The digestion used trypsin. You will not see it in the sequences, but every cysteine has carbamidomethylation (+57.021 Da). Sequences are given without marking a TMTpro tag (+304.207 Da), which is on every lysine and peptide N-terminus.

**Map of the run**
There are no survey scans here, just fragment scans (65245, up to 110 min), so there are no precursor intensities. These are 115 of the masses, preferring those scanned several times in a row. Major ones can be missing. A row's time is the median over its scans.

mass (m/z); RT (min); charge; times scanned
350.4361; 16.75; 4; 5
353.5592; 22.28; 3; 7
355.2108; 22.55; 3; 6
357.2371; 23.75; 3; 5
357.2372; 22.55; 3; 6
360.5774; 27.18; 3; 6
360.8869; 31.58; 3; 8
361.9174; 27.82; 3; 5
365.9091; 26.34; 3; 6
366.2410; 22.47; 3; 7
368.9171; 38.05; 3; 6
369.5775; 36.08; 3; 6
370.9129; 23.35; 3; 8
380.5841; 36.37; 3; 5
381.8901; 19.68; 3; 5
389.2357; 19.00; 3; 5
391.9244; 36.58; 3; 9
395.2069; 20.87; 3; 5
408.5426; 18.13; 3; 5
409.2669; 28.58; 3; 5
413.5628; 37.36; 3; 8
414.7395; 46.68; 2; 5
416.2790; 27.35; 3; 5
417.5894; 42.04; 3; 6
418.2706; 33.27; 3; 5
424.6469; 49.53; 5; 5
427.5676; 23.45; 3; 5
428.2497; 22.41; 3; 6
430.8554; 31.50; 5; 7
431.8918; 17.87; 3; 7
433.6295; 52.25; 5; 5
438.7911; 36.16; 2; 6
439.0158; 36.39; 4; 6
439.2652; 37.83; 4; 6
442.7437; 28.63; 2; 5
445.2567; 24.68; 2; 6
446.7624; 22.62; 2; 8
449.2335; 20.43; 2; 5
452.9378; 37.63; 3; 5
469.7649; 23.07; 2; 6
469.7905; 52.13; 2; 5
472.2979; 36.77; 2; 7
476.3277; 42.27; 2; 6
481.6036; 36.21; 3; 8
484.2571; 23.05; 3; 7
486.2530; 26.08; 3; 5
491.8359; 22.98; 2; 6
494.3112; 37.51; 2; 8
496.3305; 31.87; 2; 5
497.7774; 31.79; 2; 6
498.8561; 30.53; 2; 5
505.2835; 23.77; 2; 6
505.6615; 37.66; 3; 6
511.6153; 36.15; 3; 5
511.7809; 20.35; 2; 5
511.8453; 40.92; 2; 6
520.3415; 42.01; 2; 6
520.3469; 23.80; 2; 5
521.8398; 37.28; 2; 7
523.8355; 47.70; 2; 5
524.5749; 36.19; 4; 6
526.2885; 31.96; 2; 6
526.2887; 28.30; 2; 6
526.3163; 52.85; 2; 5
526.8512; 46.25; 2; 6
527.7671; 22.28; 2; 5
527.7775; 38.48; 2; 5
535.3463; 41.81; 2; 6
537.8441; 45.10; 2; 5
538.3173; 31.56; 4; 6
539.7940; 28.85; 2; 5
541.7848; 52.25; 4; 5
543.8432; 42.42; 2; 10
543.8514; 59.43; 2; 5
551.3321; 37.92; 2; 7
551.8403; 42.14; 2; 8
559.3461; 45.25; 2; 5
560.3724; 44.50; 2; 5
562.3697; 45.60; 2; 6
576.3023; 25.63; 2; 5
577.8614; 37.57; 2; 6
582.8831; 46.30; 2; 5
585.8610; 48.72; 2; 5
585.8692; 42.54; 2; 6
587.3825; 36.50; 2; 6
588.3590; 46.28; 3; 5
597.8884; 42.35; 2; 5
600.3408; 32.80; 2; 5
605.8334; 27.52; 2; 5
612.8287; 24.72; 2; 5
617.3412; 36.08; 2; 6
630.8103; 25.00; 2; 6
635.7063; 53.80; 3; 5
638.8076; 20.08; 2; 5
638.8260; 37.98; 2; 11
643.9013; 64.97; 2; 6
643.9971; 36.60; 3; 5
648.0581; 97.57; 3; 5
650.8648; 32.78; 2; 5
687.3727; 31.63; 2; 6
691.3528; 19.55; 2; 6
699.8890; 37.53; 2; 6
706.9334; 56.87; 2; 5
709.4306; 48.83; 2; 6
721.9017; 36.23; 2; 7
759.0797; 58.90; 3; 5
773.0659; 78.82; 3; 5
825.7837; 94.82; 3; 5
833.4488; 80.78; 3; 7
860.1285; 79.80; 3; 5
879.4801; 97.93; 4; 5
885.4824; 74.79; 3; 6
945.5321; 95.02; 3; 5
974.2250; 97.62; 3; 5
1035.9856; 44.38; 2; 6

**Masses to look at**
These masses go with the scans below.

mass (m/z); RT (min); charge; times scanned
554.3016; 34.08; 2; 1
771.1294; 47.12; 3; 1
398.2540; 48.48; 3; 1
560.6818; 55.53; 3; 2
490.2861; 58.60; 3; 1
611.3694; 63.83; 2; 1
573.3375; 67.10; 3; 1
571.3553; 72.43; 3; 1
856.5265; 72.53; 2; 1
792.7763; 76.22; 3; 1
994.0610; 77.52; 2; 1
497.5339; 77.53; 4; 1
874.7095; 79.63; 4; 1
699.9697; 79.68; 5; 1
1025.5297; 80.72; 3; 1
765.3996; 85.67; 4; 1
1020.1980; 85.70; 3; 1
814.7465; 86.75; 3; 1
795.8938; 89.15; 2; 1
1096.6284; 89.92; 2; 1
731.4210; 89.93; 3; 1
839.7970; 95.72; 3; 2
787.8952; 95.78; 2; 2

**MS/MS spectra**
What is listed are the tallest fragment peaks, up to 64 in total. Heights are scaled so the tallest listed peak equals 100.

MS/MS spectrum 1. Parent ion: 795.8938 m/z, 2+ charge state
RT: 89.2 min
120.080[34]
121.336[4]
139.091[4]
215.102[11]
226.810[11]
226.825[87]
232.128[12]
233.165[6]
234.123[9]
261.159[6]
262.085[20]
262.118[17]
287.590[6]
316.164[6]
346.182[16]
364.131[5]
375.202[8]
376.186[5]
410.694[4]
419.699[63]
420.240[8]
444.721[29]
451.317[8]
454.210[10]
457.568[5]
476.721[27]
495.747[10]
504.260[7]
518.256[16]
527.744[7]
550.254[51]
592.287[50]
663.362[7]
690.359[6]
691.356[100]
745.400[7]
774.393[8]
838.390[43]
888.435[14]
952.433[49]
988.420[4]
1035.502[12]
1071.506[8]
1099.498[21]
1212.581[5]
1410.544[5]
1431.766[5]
Peak labels: y2 = 232.128; b1 = 420.240; b3 = 592.287; b4 = 691.356; b5 = 838.390; b6 = 952.433; b7 = 1099.498; b8 = 1212.581; y2-17 = 215.102; b5-64 = 774.393; b6-64 = 888.435; b7-64 = 1035.502; a4 = 663.362; a7 = 1071.506; internal NFL = 375.202; F immonium = 120.080
Best hit: DGDVM[+15.9949]NFLFNV
Reliability: 99%
Competing matches: none in contention

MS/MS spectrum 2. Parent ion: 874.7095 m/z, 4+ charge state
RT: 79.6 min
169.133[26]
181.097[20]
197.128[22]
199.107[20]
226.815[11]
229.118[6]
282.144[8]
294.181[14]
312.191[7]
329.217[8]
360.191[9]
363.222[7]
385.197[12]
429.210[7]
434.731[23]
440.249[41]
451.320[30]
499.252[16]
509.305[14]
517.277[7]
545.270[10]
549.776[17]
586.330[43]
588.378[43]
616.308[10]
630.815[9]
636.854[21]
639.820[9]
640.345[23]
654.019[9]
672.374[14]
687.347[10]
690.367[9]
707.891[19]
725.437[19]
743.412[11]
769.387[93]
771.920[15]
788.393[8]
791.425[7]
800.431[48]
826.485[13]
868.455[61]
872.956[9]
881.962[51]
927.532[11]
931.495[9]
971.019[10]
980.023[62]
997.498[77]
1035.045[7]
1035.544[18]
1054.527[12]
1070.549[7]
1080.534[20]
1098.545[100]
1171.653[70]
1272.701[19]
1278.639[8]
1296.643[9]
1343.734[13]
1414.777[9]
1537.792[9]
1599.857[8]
Peak labels: y1 = 451.320; y2 = 588.378; y3 = 725.437; y3^2 = 363.222; y4 = 826.485; y5 = 927.532; y7 = 1171.653; y7^2 = 586.330; y8 = 1272.701; y8^2 = 636.854; y9 = 1343.734; y9^2 = 672.374; y10 = 1414.777; y10^2 = 707.891; y11^2 = 743.412; y12^2 = 771.920; y13 = 1599.857; y13^2 = 800.431; y14^2 = 881.962; y15^2 = 931.495; y16^2 = 980.023; b2 = 509.305; b3 = 640.345; b4 = 769.387; b5 = 868.455; b6 = 997.498; b7 = 1098.545; b9 = 1296.643; b11 = 1537.792; y13-18^2 = 791.425; y14-18^2 = 872.956; y16-18^2 = 971.019; y17-18^2 = 1035.045; y17-17^2 = 1035.544; b7-18 = 1080.534; b9-18 = 1278.639; a7 = 1070.549; internal PV-28 = 169.133; internal TP-18 = 181.097; internal PV = 197.128; internal TP = 199.107; internal EV = 229.118; internal PTL-18 = 294.181; internal PTL = 312.191; internal PVY = 360.191; internal PTLQ = 440.249; internal PVYGGA = 545.270
Best hit: GFMEVETPTLQPVYGGAAATPFTTHHK
Reliability: 99%
Competing matches: none in contention

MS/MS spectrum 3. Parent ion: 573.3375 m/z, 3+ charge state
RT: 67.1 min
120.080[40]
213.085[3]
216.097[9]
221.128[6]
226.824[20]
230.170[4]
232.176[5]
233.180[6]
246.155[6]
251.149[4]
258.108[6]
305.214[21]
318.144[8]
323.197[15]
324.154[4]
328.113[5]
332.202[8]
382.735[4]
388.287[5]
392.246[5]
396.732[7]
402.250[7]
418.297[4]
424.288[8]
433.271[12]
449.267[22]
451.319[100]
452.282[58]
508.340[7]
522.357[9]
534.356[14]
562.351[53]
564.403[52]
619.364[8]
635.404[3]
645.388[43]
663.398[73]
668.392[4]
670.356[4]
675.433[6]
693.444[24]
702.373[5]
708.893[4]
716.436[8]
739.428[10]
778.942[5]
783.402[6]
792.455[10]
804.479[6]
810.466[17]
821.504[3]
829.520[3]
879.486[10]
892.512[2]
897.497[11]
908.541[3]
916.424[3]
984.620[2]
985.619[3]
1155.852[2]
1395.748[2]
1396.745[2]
Peak labels: y1 = 451.319; y2 = 564.403; y3 = 693.444; y4 = 821.504; y5 = 908.541; b1 = 392.246; b2 = 449.267; b3 = 562.351; b4 = 663.398; b5 = 810.466; b6 = 897.497; y3-18 = 675.433; y4-17 = 804.479; y4-18^2 = 402.250; b4-18 = 645.388; b5-18 = 792.455; b6-18 = 879.486; a3 = 534.356; a4 = 635.404; internal SQ = 216.097; internal QE = 258.108; F immonium = 120.080; whole tag = 305.214
Best hit: SGITFSQELK
Reliability: 99%
Competing matches: none in contention

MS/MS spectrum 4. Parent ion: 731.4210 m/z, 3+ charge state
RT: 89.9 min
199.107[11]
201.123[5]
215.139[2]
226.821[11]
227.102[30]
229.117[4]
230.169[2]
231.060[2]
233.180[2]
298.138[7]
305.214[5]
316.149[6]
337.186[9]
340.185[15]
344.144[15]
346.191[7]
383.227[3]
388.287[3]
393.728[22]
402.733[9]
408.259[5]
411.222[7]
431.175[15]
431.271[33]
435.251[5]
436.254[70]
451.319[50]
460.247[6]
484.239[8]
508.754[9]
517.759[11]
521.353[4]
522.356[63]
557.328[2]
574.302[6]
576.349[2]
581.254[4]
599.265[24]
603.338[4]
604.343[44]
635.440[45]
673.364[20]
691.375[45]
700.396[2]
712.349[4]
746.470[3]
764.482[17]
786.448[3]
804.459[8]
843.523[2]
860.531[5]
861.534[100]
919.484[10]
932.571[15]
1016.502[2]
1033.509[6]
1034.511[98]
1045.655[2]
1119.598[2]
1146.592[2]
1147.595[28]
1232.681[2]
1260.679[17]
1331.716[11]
Peak labels: y1 = 451.319; y2 = 522.356; y3 = 635.440; y4 = 764.482; y5 = 861.534; y5^2 = 431.271; y6 = 932.571; y7 = 1045.655; b1 = 436.254; b3 = 604.343; b4 = 691.375; b5 = 804.459; b6 = 919.484; b7 = 1034.511; b8 = 1147.595; b9 = 1260.679; b10 = 1331.716; y4-18 = 746.470; y5-18 = 843.523; b4-18 = 673.364; b5-18 = 786.448; b7-18 = 1016.502; a1 = 408.259; a3 = 576.349; a8 = 1119.598; a9 = 1232.681; internal PE-28 = 199.107; internal SL = 201.123; internal PE = 227.102; internal LD = 229.117; internal DD = 231.060; internal APE = 298.138; internal SLD = 316.149; internal PEL = 340.185; internal LDD = 344.144; internal LAPE = 411.222; internal SLDD = 431.175; internal PASLD = 484.239; internal PASLDD = 599.265; whole tag = 305.214
Best hit: MPASLDDLLAPELAK
Reliability: 99%
Competing matches: none in contention

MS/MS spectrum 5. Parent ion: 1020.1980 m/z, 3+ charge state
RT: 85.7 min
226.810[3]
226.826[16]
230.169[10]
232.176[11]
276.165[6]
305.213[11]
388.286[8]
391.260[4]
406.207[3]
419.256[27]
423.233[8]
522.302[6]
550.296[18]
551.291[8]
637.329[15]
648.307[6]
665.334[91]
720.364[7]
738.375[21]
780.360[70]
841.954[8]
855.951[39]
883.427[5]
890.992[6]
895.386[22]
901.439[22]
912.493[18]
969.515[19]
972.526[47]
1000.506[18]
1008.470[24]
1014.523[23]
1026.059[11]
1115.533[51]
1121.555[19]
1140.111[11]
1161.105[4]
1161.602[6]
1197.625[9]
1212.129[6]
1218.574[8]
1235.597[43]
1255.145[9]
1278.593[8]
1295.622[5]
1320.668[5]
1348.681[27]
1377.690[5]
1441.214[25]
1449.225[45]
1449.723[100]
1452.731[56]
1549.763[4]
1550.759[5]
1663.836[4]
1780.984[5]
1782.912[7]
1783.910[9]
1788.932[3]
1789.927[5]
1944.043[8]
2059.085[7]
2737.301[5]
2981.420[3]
Peak labels: y2 = 276.165; y3 = 423.233; y4 = 551.291; y5 = 665.334; y6 = 780.360; y7 = 895.386; y8 = 1008.470; y9 = 1121.555; y10 = 1235.597; y11 = 1348.681; y12 = 1780.984; y12^2 = 890.992; y13 = 1944.043; y13^2 = 972.526; y14 = 2059.085; y16^2 = 1161.105; y18^2 = 1255.145; y19^2 = 1320.668; b1 = 419.256; b2 = 550.296; b3 = 637.329; b4 = 738.375; b5 = 901.439; b6 = 1000.506; b7 = 1115.533; b8 = 1278.593; b9^2 = 855.951; b10^2 = 912.493; b11^2 = 969.515; b12^2 = 1026.059; b14^2 = 1140.111; b15^2 = 1197.625; y3-17 = 406.207; y5-17 = 648.307; y10-17 = 1218.574; b4-18 = 720.364; b5-18 = 883.427; a1 = 391.260; a2 = 522.302; prec-17^3 = 1014.523; whole tag = 305.213; y16^2 13C = 1161.602
Best hit: NMSTYVDYKINLLDDNQFTR
Reliability: 99%
Competing matches: none in contention

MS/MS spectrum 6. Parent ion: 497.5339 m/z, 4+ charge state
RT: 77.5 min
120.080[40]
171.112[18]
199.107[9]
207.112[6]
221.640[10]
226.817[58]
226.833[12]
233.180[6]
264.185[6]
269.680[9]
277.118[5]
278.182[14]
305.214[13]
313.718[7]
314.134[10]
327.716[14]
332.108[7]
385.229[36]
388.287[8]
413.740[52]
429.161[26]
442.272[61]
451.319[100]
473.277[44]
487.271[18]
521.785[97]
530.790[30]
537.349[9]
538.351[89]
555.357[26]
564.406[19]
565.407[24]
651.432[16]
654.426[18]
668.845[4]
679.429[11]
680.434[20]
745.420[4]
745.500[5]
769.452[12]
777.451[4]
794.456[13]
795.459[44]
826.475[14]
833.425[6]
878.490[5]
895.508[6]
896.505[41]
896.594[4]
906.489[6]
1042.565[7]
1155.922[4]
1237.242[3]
Peak labels: y1 = 451.319; y2 = 538.351; y2^2 = 269.680; y3 = 651.432; b1 = 442.272; b1^2 = 221.640; b2 = 555.357; b2^2 = 278.182; b3 = 654.426; b3^2 = 327.716; b4 = 769.452; b4^2 = 385.229; b5 = 826.475; b5^2 = 413.740; b6^2 = 487.271; b7^2 = 530.790; b9^2 = 668.845; b2-18 = 537.349; b7-18 = 1042.565; b7-18^2 = 521.785; internal FE = 277.118; F immonium = 120.080; whole tag = 305.214
Best hit: HIVDGFSFELSK
Reliability: 99%
Competing matches: none in contention

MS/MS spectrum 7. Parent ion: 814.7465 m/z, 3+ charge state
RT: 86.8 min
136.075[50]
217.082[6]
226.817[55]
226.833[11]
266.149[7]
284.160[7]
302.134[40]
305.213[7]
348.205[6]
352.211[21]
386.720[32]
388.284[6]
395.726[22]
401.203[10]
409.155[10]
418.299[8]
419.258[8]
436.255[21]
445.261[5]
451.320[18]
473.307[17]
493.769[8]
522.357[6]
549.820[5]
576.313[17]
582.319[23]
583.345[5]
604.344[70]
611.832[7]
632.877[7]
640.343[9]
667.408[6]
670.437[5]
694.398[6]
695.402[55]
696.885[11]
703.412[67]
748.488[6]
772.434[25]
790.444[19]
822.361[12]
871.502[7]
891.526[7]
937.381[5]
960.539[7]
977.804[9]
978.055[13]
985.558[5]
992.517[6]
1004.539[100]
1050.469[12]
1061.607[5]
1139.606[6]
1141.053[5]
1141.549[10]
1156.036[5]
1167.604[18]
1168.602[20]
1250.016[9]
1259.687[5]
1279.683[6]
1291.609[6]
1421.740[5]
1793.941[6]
Peak labels: y7 = 822.361; y8 = 937.381; y9 = 1050.469; y12 = 1291.609; b7^2 = 576.313; b8^2 = 611.832; b9 = 1279.683; b9^2 = 640.343; b10^2 = 696.885; y5-17^2 = 302.134; b3-18^2 = 352.211; Y immonium = 136.075; whole tag = 305.213
Best hit: RYPALMDAGIIDAMAENMR
Reliability: 90%
Competing matches: none in contention

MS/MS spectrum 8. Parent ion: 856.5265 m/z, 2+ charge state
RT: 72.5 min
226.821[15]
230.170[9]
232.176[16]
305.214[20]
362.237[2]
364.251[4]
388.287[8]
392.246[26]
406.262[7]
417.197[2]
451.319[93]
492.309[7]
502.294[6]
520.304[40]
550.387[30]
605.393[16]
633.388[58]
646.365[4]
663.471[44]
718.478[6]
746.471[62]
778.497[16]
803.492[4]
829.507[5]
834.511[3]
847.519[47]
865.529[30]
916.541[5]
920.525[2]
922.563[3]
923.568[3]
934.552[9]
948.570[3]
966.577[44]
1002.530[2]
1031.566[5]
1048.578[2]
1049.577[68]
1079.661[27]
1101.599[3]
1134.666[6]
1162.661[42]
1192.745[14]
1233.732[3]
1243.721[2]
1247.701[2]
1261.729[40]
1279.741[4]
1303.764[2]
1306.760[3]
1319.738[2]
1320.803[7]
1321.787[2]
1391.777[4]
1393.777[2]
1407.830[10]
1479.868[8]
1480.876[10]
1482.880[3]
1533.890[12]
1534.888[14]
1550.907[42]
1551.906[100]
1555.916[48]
Peak labels: y1 = 451.319; y2 = 550.387; y3 = 663.471; y4 = 778.497; y5 = 865.529; y6 = 966.577; y7 = 1079.661; y8 = 1192.745; y9 = 1320.803; b1 = 392.246; b2 = 520.304; b3 = 633.388; b4 = 746.471; b5 = 847.519; b6 = 934.552; b7 = 1049.577; b8 = 1162.661; b9 = 1261.729; y6-18 = 948.570; y9-17 = 1303.764; b2-18 = 502.294; b5-18 = 829.507; b6-18 = 916.541; b7-18 = 1031.566; b9-18 = 1243.721; a1 = 364.251; a2 = 492.309; a3 = 605.393; a4 = 718.478; a8 = 1134.666; a9 = 1233.732; internal LTSD = 417.197; whole tag = 305.214
Best hit: SQLLTSDLVK
Reliability: 99%
Competing matches: none in contention

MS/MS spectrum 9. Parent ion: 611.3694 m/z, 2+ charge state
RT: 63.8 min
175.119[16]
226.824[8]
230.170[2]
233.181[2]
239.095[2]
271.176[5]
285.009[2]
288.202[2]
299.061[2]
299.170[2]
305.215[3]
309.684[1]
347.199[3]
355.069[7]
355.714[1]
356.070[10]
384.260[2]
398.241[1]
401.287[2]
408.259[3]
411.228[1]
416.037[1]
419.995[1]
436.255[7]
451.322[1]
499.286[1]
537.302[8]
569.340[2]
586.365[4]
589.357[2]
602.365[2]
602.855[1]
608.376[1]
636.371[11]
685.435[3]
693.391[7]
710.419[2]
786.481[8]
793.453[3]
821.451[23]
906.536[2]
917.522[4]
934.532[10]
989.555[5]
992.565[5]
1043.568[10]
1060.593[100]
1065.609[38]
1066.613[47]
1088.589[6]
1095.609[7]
Peak labels: y1 = 175.119; y2 = 288.202; y3 = 401.287; y5 = 586.365; y6 = 685.435; y7 = 786.481; b1 = 436.255; b2 = 537.302; b3 = 636.371; b4 = 693.391; b5 = 821.451; b6 = 934.532; y2-17 = 271.176; y3-17 = 384.260; y5-17 = 569.340; a1 = 408.259; a3 = 608.376; a5 = 793.453; a6 = 906.536; prec-18^2 = 602.365; prec-17^2 = 602.855; internal GQI = 299.170; internal VGQI = 398.241; whole tag = 305.215
Best hit: MTVGQIIR
Reliability: 99%
Competing matches: none in contention

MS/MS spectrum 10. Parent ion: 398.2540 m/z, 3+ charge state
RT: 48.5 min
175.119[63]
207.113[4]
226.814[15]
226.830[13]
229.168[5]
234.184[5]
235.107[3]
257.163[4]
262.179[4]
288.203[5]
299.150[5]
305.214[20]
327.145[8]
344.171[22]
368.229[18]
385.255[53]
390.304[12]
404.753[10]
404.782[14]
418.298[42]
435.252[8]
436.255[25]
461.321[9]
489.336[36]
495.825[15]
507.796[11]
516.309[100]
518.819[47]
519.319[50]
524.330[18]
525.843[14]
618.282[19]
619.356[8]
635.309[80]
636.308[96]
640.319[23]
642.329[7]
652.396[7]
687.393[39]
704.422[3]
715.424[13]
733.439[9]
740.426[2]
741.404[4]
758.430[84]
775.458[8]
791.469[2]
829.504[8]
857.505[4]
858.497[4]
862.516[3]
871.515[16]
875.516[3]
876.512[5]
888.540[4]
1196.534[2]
Peak labels: y1 = 175.119; y2 = 288.203; y3 = 385.255; y5 = 704.422; y6 = 775.458; b1 = 418.298; b2 = 489.336; b3 = 652.396; b4^2 = 404.753; y3-17 = 368.229; y4-17 = 524.330; y5-17 = 687.393; y6-17 = 758.430; b4-17 = 791.469; a1 = 390.304; whole tag = 305.214
Best hit: LAYRPLR
Reliability: 95%
Competing matches: none in contention

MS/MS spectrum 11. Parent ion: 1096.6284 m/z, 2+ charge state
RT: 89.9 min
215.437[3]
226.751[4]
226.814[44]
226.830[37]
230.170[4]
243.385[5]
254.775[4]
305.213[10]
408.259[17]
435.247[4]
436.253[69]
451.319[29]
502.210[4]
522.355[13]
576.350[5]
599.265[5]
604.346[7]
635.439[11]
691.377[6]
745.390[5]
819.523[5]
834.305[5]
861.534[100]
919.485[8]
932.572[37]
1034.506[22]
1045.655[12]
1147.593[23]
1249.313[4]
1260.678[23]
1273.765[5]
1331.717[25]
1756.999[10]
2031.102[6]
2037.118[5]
The same neutral mass as scan 4, in a different charge state and at about the same time. Shared peaks include that scan's b9, b10, y1, y2, y3, y5, y6 and y7.
Peak labels: y1 = 451.319; y2 = 522.355; y3 = 635.439; y5 = 861.534; y6 = 932.572; y7 = 1045.655; y9 = 1273.765; y14 = 1756.999; b1 = 436.253; b3 = 604.346; b4 = 691.377; b6 = 919.485; b7 = 1034.506; b8 = 1147.593; b9 = 1260.678; b10 = 1331.717; a1 = 408.259; a3 = 576.350; internal PASLDD = 599.265; whole tag = 305.213
Best hit: MPASLDDLLAPELAK
Reliability: 99%
Competing matches: none in contention

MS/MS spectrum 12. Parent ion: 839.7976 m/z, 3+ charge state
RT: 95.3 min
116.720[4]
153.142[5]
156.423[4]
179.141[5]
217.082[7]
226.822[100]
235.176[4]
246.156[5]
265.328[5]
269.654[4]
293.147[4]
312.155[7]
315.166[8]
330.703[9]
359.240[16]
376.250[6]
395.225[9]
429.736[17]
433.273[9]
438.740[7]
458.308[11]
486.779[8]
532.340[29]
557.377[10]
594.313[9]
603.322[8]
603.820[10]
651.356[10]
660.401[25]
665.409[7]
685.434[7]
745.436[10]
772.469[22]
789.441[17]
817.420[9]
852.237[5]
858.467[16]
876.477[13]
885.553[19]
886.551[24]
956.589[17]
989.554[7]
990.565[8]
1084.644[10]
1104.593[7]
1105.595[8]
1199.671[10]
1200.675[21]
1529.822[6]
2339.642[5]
Peak labels: y2 = 246.156; y3 = 359.240; y4 = 458.308; y5 = 557.377; y6 = 685.434; y7 = 772.469; y8 = 885.553; y9 = 956.589; y10 = 1084.644; y11 = 1199.671; b1 = 376.250; b2 = 433.273; b3 = 532.340; b4 = 660.401; b5 = 789.441; b6 = 876.477; b7 = 989.554; b8 = 1104.593; b6-18 = 858.467; internal ES = 217.082; internal SQV = 315.166; b8 13C = 1105.595
Best hit: AGVQESLDTLDQAISQVVLAR
Reliability: 99%
Competing matches: none in contention

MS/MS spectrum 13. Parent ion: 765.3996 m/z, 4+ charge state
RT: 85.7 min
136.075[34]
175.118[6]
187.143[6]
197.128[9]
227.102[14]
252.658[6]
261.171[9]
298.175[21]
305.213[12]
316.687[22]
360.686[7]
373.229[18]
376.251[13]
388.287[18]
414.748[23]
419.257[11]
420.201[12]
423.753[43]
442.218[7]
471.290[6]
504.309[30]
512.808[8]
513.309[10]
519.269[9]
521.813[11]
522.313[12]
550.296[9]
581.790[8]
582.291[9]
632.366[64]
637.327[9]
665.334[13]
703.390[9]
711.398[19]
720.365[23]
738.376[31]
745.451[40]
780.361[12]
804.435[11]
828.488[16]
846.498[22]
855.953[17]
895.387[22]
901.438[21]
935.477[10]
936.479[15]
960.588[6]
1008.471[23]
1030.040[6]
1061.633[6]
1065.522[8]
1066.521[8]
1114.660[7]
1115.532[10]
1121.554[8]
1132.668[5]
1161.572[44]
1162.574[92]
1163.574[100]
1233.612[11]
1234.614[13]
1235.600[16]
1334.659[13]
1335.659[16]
Same neutral mass as scan 5, at another charge and at about the same time. Shared peaks include scan 5's b7, b9^2, y5, y6, y7, y8, y9 and y10.
Peak labels: y1 = 175.118; y5 = 665.334; y6 = 780.361; y7 = 895.387; y8 = 1008.471; y9 = 1121.554; y10 = 1235.600; y14^2 = 1030.040; b1 = 419.257; b2 = 550.296; b3 = 637.327; b4 = 738.376; b5 = 901.438; b7 = 1115.532; b9^2 = 855.953; b4-18 = 720.365; internal DYK = 711.398; Y immonium = 136.075; whole tag = 305.213
Best hit: NMSTYVDYKINLLDDNQFTR
Reliability: 99%
Competing matches: none in contention
Probable co-eluting peptide: AQQLTLTAPEMTALVGGMR [z=3] - y4 = 420.201; b2 = 504.309; y5 = 519.269; b3 = 632.366; y7 = 703.390; b4 = 745.451; y8 = 804.435; b5 = 846.498; y9 = 935.477; y11 = 1161.572

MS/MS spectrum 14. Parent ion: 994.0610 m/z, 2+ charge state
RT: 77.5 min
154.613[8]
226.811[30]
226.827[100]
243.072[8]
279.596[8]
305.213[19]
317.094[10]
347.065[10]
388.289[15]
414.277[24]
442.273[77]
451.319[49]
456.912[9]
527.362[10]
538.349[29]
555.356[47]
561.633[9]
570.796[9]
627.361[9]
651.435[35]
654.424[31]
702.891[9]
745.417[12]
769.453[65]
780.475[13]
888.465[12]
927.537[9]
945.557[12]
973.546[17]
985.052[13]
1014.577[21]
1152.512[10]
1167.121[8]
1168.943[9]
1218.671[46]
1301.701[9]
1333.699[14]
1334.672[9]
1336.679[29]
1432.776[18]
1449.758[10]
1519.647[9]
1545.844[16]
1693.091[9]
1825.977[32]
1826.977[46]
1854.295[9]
The same neutral mass as scan 6, at another charge and at about the same time. Shared peaks include that scan's b1, b2, b3, b4, y1, y2 and y3.
Peak labels: y1 = 451.319; y2 = 538.349; y3 = 651.435; y4 = 780.475; y5 = 927.537; y6 = 1014.577; y8 = 1218.671; y9 = 1333.699; y10 = 1432.776; y11 = 1545.844; b1 = 442.273; b2 = 555.356; b3 = 654.424; b4 = 769.453; b6 = 973.546; b9 = 1336.679; b10 = 1449.758; a1 = 414.277; a2 = 527.362; prec-18^2 = 985.052; whole tag = 305.213
Best hit: HIVDGFSFELSK
Reliability: 99%
Competing matches: none in contention

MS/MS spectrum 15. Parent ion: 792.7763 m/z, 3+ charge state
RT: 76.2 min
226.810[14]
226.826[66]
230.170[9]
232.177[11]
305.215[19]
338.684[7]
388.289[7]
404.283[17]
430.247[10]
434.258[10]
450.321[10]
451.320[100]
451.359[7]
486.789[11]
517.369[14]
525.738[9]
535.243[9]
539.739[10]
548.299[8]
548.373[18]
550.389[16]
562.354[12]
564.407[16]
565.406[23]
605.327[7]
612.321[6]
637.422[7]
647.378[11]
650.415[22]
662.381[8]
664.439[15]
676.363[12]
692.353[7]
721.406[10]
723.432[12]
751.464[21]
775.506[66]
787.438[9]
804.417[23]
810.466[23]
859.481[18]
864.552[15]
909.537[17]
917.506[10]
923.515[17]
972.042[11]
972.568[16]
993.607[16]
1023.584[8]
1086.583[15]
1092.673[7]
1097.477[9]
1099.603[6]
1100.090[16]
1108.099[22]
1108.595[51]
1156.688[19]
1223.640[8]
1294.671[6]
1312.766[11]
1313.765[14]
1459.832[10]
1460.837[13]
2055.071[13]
Peak labels: y6 = 993.607; y7 = 1092.673; y9 = 1312.766; y10 = 1459.832; y15^2 = 972.042; b1 = 434.258; b2 = 548.299; b3 = 605.327; b4 = 676.363; b5 = 804.417; b6 = 917.506; y10-18^2 = 721.406; whole tag = 305.215; y9 13C = 1313.765; y10 13C = 1460.837
Best hit: ENGAQLFGYVGEISKR
Reliability: 90%
Competing matches: none in contention

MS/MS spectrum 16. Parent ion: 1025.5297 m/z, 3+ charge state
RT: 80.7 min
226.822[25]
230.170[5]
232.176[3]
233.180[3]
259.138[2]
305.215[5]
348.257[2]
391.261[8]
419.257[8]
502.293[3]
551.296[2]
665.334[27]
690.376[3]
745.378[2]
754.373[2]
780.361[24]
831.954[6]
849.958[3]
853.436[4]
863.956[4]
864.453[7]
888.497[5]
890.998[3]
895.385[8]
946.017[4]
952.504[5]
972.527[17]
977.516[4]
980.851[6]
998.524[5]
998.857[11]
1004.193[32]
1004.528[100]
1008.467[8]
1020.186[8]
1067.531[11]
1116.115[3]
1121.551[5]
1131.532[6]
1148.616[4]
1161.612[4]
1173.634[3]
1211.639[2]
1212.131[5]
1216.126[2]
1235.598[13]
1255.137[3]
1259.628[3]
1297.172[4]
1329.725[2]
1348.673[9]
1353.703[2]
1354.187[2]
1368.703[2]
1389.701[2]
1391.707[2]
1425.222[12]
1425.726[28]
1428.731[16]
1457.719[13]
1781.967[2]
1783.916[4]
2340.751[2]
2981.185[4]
Against scan 5, this peptide measures about 16.00 Da heavier. Shared peaks include that scan's y7, y8, y9, y10, y11, y12^2, y13^2 and y18^2. Shifted by that mass, divided by the ion's charge: scan 5's b4 to 754.373, b7 to 1131.532, b9^2 to 863.956, b11^2 to 977.516.
Peak labels: y4 = 551.296; y5 = 665.334; y6 = 780.361; y7 = 895.385; y8 = 1008.467; y9 = 1121.551; y10 = 1235.598; y11 = 1348.673; y12^2 = 890.998; y13^2 = 972.527; y17^2 = 1211.639; y18^2 = 1255.137; b1 = 419.257; b4 = 754.373; b7 = 1131.532; b9^2 = 863.956; b11^2 = 977.516; y2-17 = 259.138; b2-64 = 502.293; b4-64 = 690.376; b5-64 = 853.436; b6-64 = 952.504; b7-64 = 1067.531; b18-17^2 = 1391.707; a1 = 391.261; prec-64^3 = 1004.193; whole tag = 305.215; b9^2 13C = 864.453; prec-64^3 13C = 1004.528; y17^2 13C = 1212.131
Best hit: NM[+15.9949]STYVDYKINLLDDNQFTR
Reliability: 99%
Competing matches: none in contention

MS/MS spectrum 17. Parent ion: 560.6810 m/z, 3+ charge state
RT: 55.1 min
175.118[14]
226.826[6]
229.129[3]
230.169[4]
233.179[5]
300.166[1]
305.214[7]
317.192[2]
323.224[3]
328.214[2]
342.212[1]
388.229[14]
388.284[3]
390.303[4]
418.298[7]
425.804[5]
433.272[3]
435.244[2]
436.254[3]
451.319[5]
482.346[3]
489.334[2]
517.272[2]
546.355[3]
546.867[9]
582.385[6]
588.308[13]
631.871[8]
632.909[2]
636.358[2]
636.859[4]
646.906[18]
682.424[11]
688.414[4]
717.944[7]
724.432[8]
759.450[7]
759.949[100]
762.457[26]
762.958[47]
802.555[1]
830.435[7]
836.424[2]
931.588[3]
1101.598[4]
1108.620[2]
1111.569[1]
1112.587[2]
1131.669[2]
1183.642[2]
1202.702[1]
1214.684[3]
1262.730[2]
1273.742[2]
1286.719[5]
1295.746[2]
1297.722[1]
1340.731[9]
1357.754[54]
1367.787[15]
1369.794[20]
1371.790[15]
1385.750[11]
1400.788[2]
Peak labels: y1 = 175.118; y3 = 317.192; y4 = 388.229; y5 = 517.272; y6 = 588.308; y8 = 830.435; y9 = 1262.730; y9^2 = 631.871; b1 = 418.298; b2^2 = 425.804; b3^2 = 482.346; b4^2 = 546.867; b5^2 = 582.385; b6^2 = 646.906; b7^2 = 682.424; b8^2 = 717.944; y2-17 = 229.129; y3-17 = 300.166; a1 = 390.303; whole tag = 305.214
Best hit: IKLEAEAAAR
Reliability: 99%
Competing matches: none in contention

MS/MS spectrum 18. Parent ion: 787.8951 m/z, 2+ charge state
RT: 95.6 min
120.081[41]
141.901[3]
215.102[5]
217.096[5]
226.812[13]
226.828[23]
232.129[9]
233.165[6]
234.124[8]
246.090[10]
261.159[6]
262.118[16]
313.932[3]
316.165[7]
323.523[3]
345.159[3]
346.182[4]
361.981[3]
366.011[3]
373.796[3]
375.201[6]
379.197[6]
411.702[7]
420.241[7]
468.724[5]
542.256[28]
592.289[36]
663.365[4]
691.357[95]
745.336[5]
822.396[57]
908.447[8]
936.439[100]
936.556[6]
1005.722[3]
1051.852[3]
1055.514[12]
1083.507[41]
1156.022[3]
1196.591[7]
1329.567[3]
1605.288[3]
Compared with scan 1, this peptide measures about 16.00 Da lighter. Recurring here: scan 1's b1, b3, b4 and y2. Moved by the same mass: that scan's b5 to 822.396, b6 to 936.439, b7 to 1083.507, b8 to 1196.591.
Peak labels: y2 = 232.129; y3 = 379.197; b1 = 420.241; b3 = 592.289; b4 = 691.357; b5 = 822.396; b6 = 936.439; b7 = 1083.507; b8 = 1196.591; y2-17 = 215.102; a4 = 663.365; a6 = 908.447; a7 = 1055.514; internal FL-28 = 233.165; internal NF-28 = 234.124; internal MN = 246.090; internal FL = 261.159; internal NF = 262.118; internal VMN = 345.159; internal NFL = 375.201; F immonium = 120.081
Best hit: DGDVMNFLFNV
Reliability: 99%
Competing matches: none in contention

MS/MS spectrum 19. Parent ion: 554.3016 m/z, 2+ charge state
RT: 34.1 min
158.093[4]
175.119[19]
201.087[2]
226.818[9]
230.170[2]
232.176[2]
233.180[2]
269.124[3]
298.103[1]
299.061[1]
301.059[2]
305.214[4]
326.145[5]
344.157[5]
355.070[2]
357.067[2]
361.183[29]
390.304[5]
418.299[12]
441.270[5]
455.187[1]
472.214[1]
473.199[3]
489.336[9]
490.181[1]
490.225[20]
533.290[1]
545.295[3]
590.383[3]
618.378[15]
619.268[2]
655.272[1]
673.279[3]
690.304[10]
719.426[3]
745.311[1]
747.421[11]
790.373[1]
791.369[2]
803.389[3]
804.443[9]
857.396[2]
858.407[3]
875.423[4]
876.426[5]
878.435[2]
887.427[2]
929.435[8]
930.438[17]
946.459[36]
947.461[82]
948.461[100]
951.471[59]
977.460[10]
Peak labels: y1 = 175.119; y3 = 361.183; y4 = 490.225; y5 = 619.268; y6 = 690.304; b1 = 418.299; b2 = 489.336; b3 = 618.378; b4 = 747.421; b5 = 804.443; y1-17 = 158.093; y3-17 = 344.157; y4-18 = 472.214; y4-17 = 473.199; y6-17 = 673.279; a1 = 390.304; a3 = 590.383; a4 = 719.426; prec-18^2 = 545.295; whole tag = 305.214
Best hit: IAEEGQ[+0.9840]R
Reliability: 95%
Competing matches: none in contention

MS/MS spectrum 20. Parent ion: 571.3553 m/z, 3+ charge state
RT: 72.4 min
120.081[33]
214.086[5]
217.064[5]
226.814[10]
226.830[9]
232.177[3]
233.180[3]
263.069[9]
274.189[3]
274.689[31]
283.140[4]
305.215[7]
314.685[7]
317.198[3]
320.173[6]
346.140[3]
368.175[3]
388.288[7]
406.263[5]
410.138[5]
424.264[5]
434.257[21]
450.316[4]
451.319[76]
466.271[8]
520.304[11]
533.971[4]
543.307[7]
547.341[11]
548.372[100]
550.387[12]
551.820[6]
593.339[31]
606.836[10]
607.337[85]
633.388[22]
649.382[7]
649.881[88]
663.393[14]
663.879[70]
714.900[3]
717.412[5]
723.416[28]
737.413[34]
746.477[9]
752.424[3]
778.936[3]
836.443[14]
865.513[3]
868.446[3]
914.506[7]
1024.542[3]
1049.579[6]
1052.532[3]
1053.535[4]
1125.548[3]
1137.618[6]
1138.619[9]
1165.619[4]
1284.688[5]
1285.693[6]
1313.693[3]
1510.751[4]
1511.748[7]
The same neutral mass as scan 8, in a different charge state and at about the same time. The peaks in common include that scan's b2, b3, b4, b7, y1 and y2.
Peak labels: y1 = 451.319; y2 = 550.387; b2 = 520.304; b3 = 633.388; b4 = 746.477; b7 = 1049.579; y5-18^2 = 424.264; whole tag = 305.215
Best hit: SQLLTSDLVK
Reliability: 98%
Competing matches: none in contention

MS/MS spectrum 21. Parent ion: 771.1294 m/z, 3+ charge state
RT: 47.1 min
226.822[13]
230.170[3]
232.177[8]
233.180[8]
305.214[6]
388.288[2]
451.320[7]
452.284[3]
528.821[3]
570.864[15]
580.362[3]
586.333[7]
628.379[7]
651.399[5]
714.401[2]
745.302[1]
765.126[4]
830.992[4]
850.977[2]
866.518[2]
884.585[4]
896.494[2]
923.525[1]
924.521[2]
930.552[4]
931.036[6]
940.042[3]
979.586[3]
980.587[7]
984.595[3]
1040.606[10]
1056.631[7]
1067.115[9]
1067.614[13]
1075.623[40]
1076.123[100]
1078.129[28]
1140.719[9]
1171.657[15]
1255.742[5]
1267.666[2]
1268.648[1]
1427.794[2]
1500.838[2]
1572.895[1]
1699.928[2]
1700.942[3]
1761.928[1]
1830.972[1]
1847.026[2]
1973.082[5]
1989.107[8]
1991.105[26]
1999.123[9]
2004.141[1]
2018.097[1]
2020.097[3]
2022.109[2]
Peak labels: y1 = 451.320; y2 = 580.362; y3 = 651.399; y5 = 1140.719; y5^2 = 570.864; y6 = 1255.742; y6^2 = 628.379; y8 = 1427.794; y8^2 = 714.401; y9^2 = 930.552; b1 = 452.284; b2 = 884.585; b4 = 1056.631; b4^2 = 528.821; b5 = 1171.657; b5^2 = 586.333; b7^2 = 830.992; b8^2 = 866.518; b9^2 = 931.036; prec-18^3 = 765.126; whole tag = 305.214
Best hit: FKGDDGKAEK
Reliability: 99%
Competing matches: none in contention

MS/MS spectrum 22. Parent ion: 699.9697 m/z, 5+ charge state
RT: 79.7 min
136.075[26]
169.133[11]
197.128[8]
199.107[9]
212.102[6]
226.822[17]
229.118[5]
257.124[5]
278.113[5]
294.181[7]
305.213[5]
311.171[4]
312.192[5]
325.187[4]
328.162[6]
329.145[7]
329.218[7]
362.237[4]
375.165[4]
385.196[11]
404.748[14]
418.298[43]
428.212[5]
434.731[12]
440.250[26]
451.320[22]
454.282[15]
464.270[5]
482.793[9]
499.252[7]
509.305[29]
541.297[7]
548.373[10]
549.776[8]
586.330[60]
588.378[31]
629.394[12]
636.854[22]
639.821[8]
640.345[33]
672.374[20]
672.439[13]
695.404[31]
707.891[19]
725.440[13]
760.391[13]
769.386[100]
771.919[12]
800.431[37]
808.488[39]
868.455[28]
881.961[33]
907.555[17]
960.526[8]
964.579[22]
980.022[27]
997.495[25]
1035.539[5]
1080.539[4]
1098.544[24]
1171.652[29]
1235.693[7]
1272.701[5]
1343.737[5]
The same neutral mass as scan 2, at another charge and at about the same time. Recurring here: scan 2's y8^2, y9, y9^2, y10^2, y12^2, y13^2, y14^2 and y16^2.
Peak labels: y1 = 451.320; y2 = 588.378; y3 = 725.440; y5^2 = 464.270; y7 = 1171.652; y7^2 = 586.330; y8 = 1272.701; y8^2 = 636.854; y9 = 1343.737; y9^2 = 672.374; y10^2 = 707.891; y12^2 = 771.919; y13^2 = 800.431; y14^2 = 881.961; y16^2 = 980.022; b1 = 362.237; b2 = 509.305; b3 = 640.345; b4 = 769.386; b5 = 868.455; b6 = 997.495; b7 = 1098.544; y17-17^2 = 1035.539; b7-18 = 1080.539; internal PV-28 = 169.133; internal PV = 197.128; internal TP = 199.107; internal EV = 229.118; internal GGAA = 257.124; internal YGG = 278.113; internal PTL-18 = 294.181; internal PTL = 312.192; internal QPV = 325.187; internal PTLQ = 440.250; Y immonium = 136.075; whole tag = 305.213
Best hit: GFMEVETPTLQPVYGGAAATPFTTHHK
Reliability: 99%
Competing matches: none in contention

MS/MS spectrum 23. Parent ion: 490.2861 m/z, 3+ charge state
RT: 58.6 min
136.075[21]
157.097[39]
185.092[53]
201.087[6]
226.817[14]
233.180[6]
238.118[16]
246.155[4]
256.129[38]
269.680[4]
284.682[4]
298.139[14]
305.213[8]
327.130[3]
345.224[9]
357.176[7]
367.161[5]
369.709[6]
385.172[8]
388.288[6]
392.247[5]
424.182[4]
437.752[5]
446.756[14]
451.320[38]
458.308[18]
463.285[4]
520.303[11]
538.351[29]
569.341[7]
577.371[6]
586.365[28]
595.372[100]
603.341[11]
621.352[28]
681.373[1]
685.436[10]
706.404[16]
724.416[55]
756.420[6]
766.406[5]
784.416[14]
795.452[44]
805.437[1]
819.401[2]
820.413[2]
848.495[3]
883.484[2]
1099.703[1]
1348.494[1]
Peak labels: y2 = 246.155; y3 = 345.224; y4 = 458.308; y5 = 586.365; y6 = 685.436; y7 = 848.495; b1 = 392.247; b2 = 463.285; b3 = 520.303; b4 = 621.352; b5 = 784.416; b6 = 883.484; y5-17 = 569.341; b4-18 = 603.341; b5-18 = 766.406; a5 = 756.420; Y immonium = 136.075; whole tag = 305.213
Best hit: SAGTYVQIVAR
Reliability: 99%
Competing matches: none in contention

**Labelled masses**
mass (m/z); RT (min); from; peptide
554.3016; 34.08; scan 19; IAEEGQ[+0.9840]R
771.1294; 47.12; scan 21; FKGDDGKAEK
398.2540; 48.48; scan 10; LAYRPLR
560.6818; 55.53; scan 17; IKLEAEAAAR
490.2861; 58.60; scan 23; SAGTYVQIVAR
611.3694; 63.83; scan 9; MTVGQIIR
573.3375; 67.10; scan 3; SGITFSQELK
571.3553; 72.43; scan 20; SQLLTSDLVK
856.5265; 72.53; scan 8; SQLLTSDLVK
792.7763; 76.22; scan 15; ENGAQLFGYVGEISKR
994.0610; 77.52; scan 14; HIVDGFSFELSK
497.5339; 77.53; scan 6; HIVDGFSFELSK
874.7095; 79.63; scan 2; GFMEVETPTLQPVYGGAAATPFTTHHK
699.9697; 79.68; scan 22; GFMEVETPTLQPVYGGAAATPFTTHHK
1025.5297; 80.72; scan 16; NM[+15.9949]STYVDYKINLLDDNQFTR
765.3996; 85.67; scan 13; NMSTYVDYKINLLDDNQFTR
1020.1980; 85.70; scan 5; NMSTYVDYKINLLDDNQFTR
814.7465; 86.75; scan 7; RYPALMDAGIIDAMAENMR
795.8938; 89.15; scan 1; DGDVM[+15.9949]NFLFNV
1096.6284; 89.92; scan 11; MPASLDDLLAPELAK
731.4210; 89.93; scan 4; MPASLDDLLAPELAK
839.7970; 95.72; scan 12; AGVQESLDTLDQAISQVVLAR
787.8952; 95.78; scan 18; DGDVMNFLFNV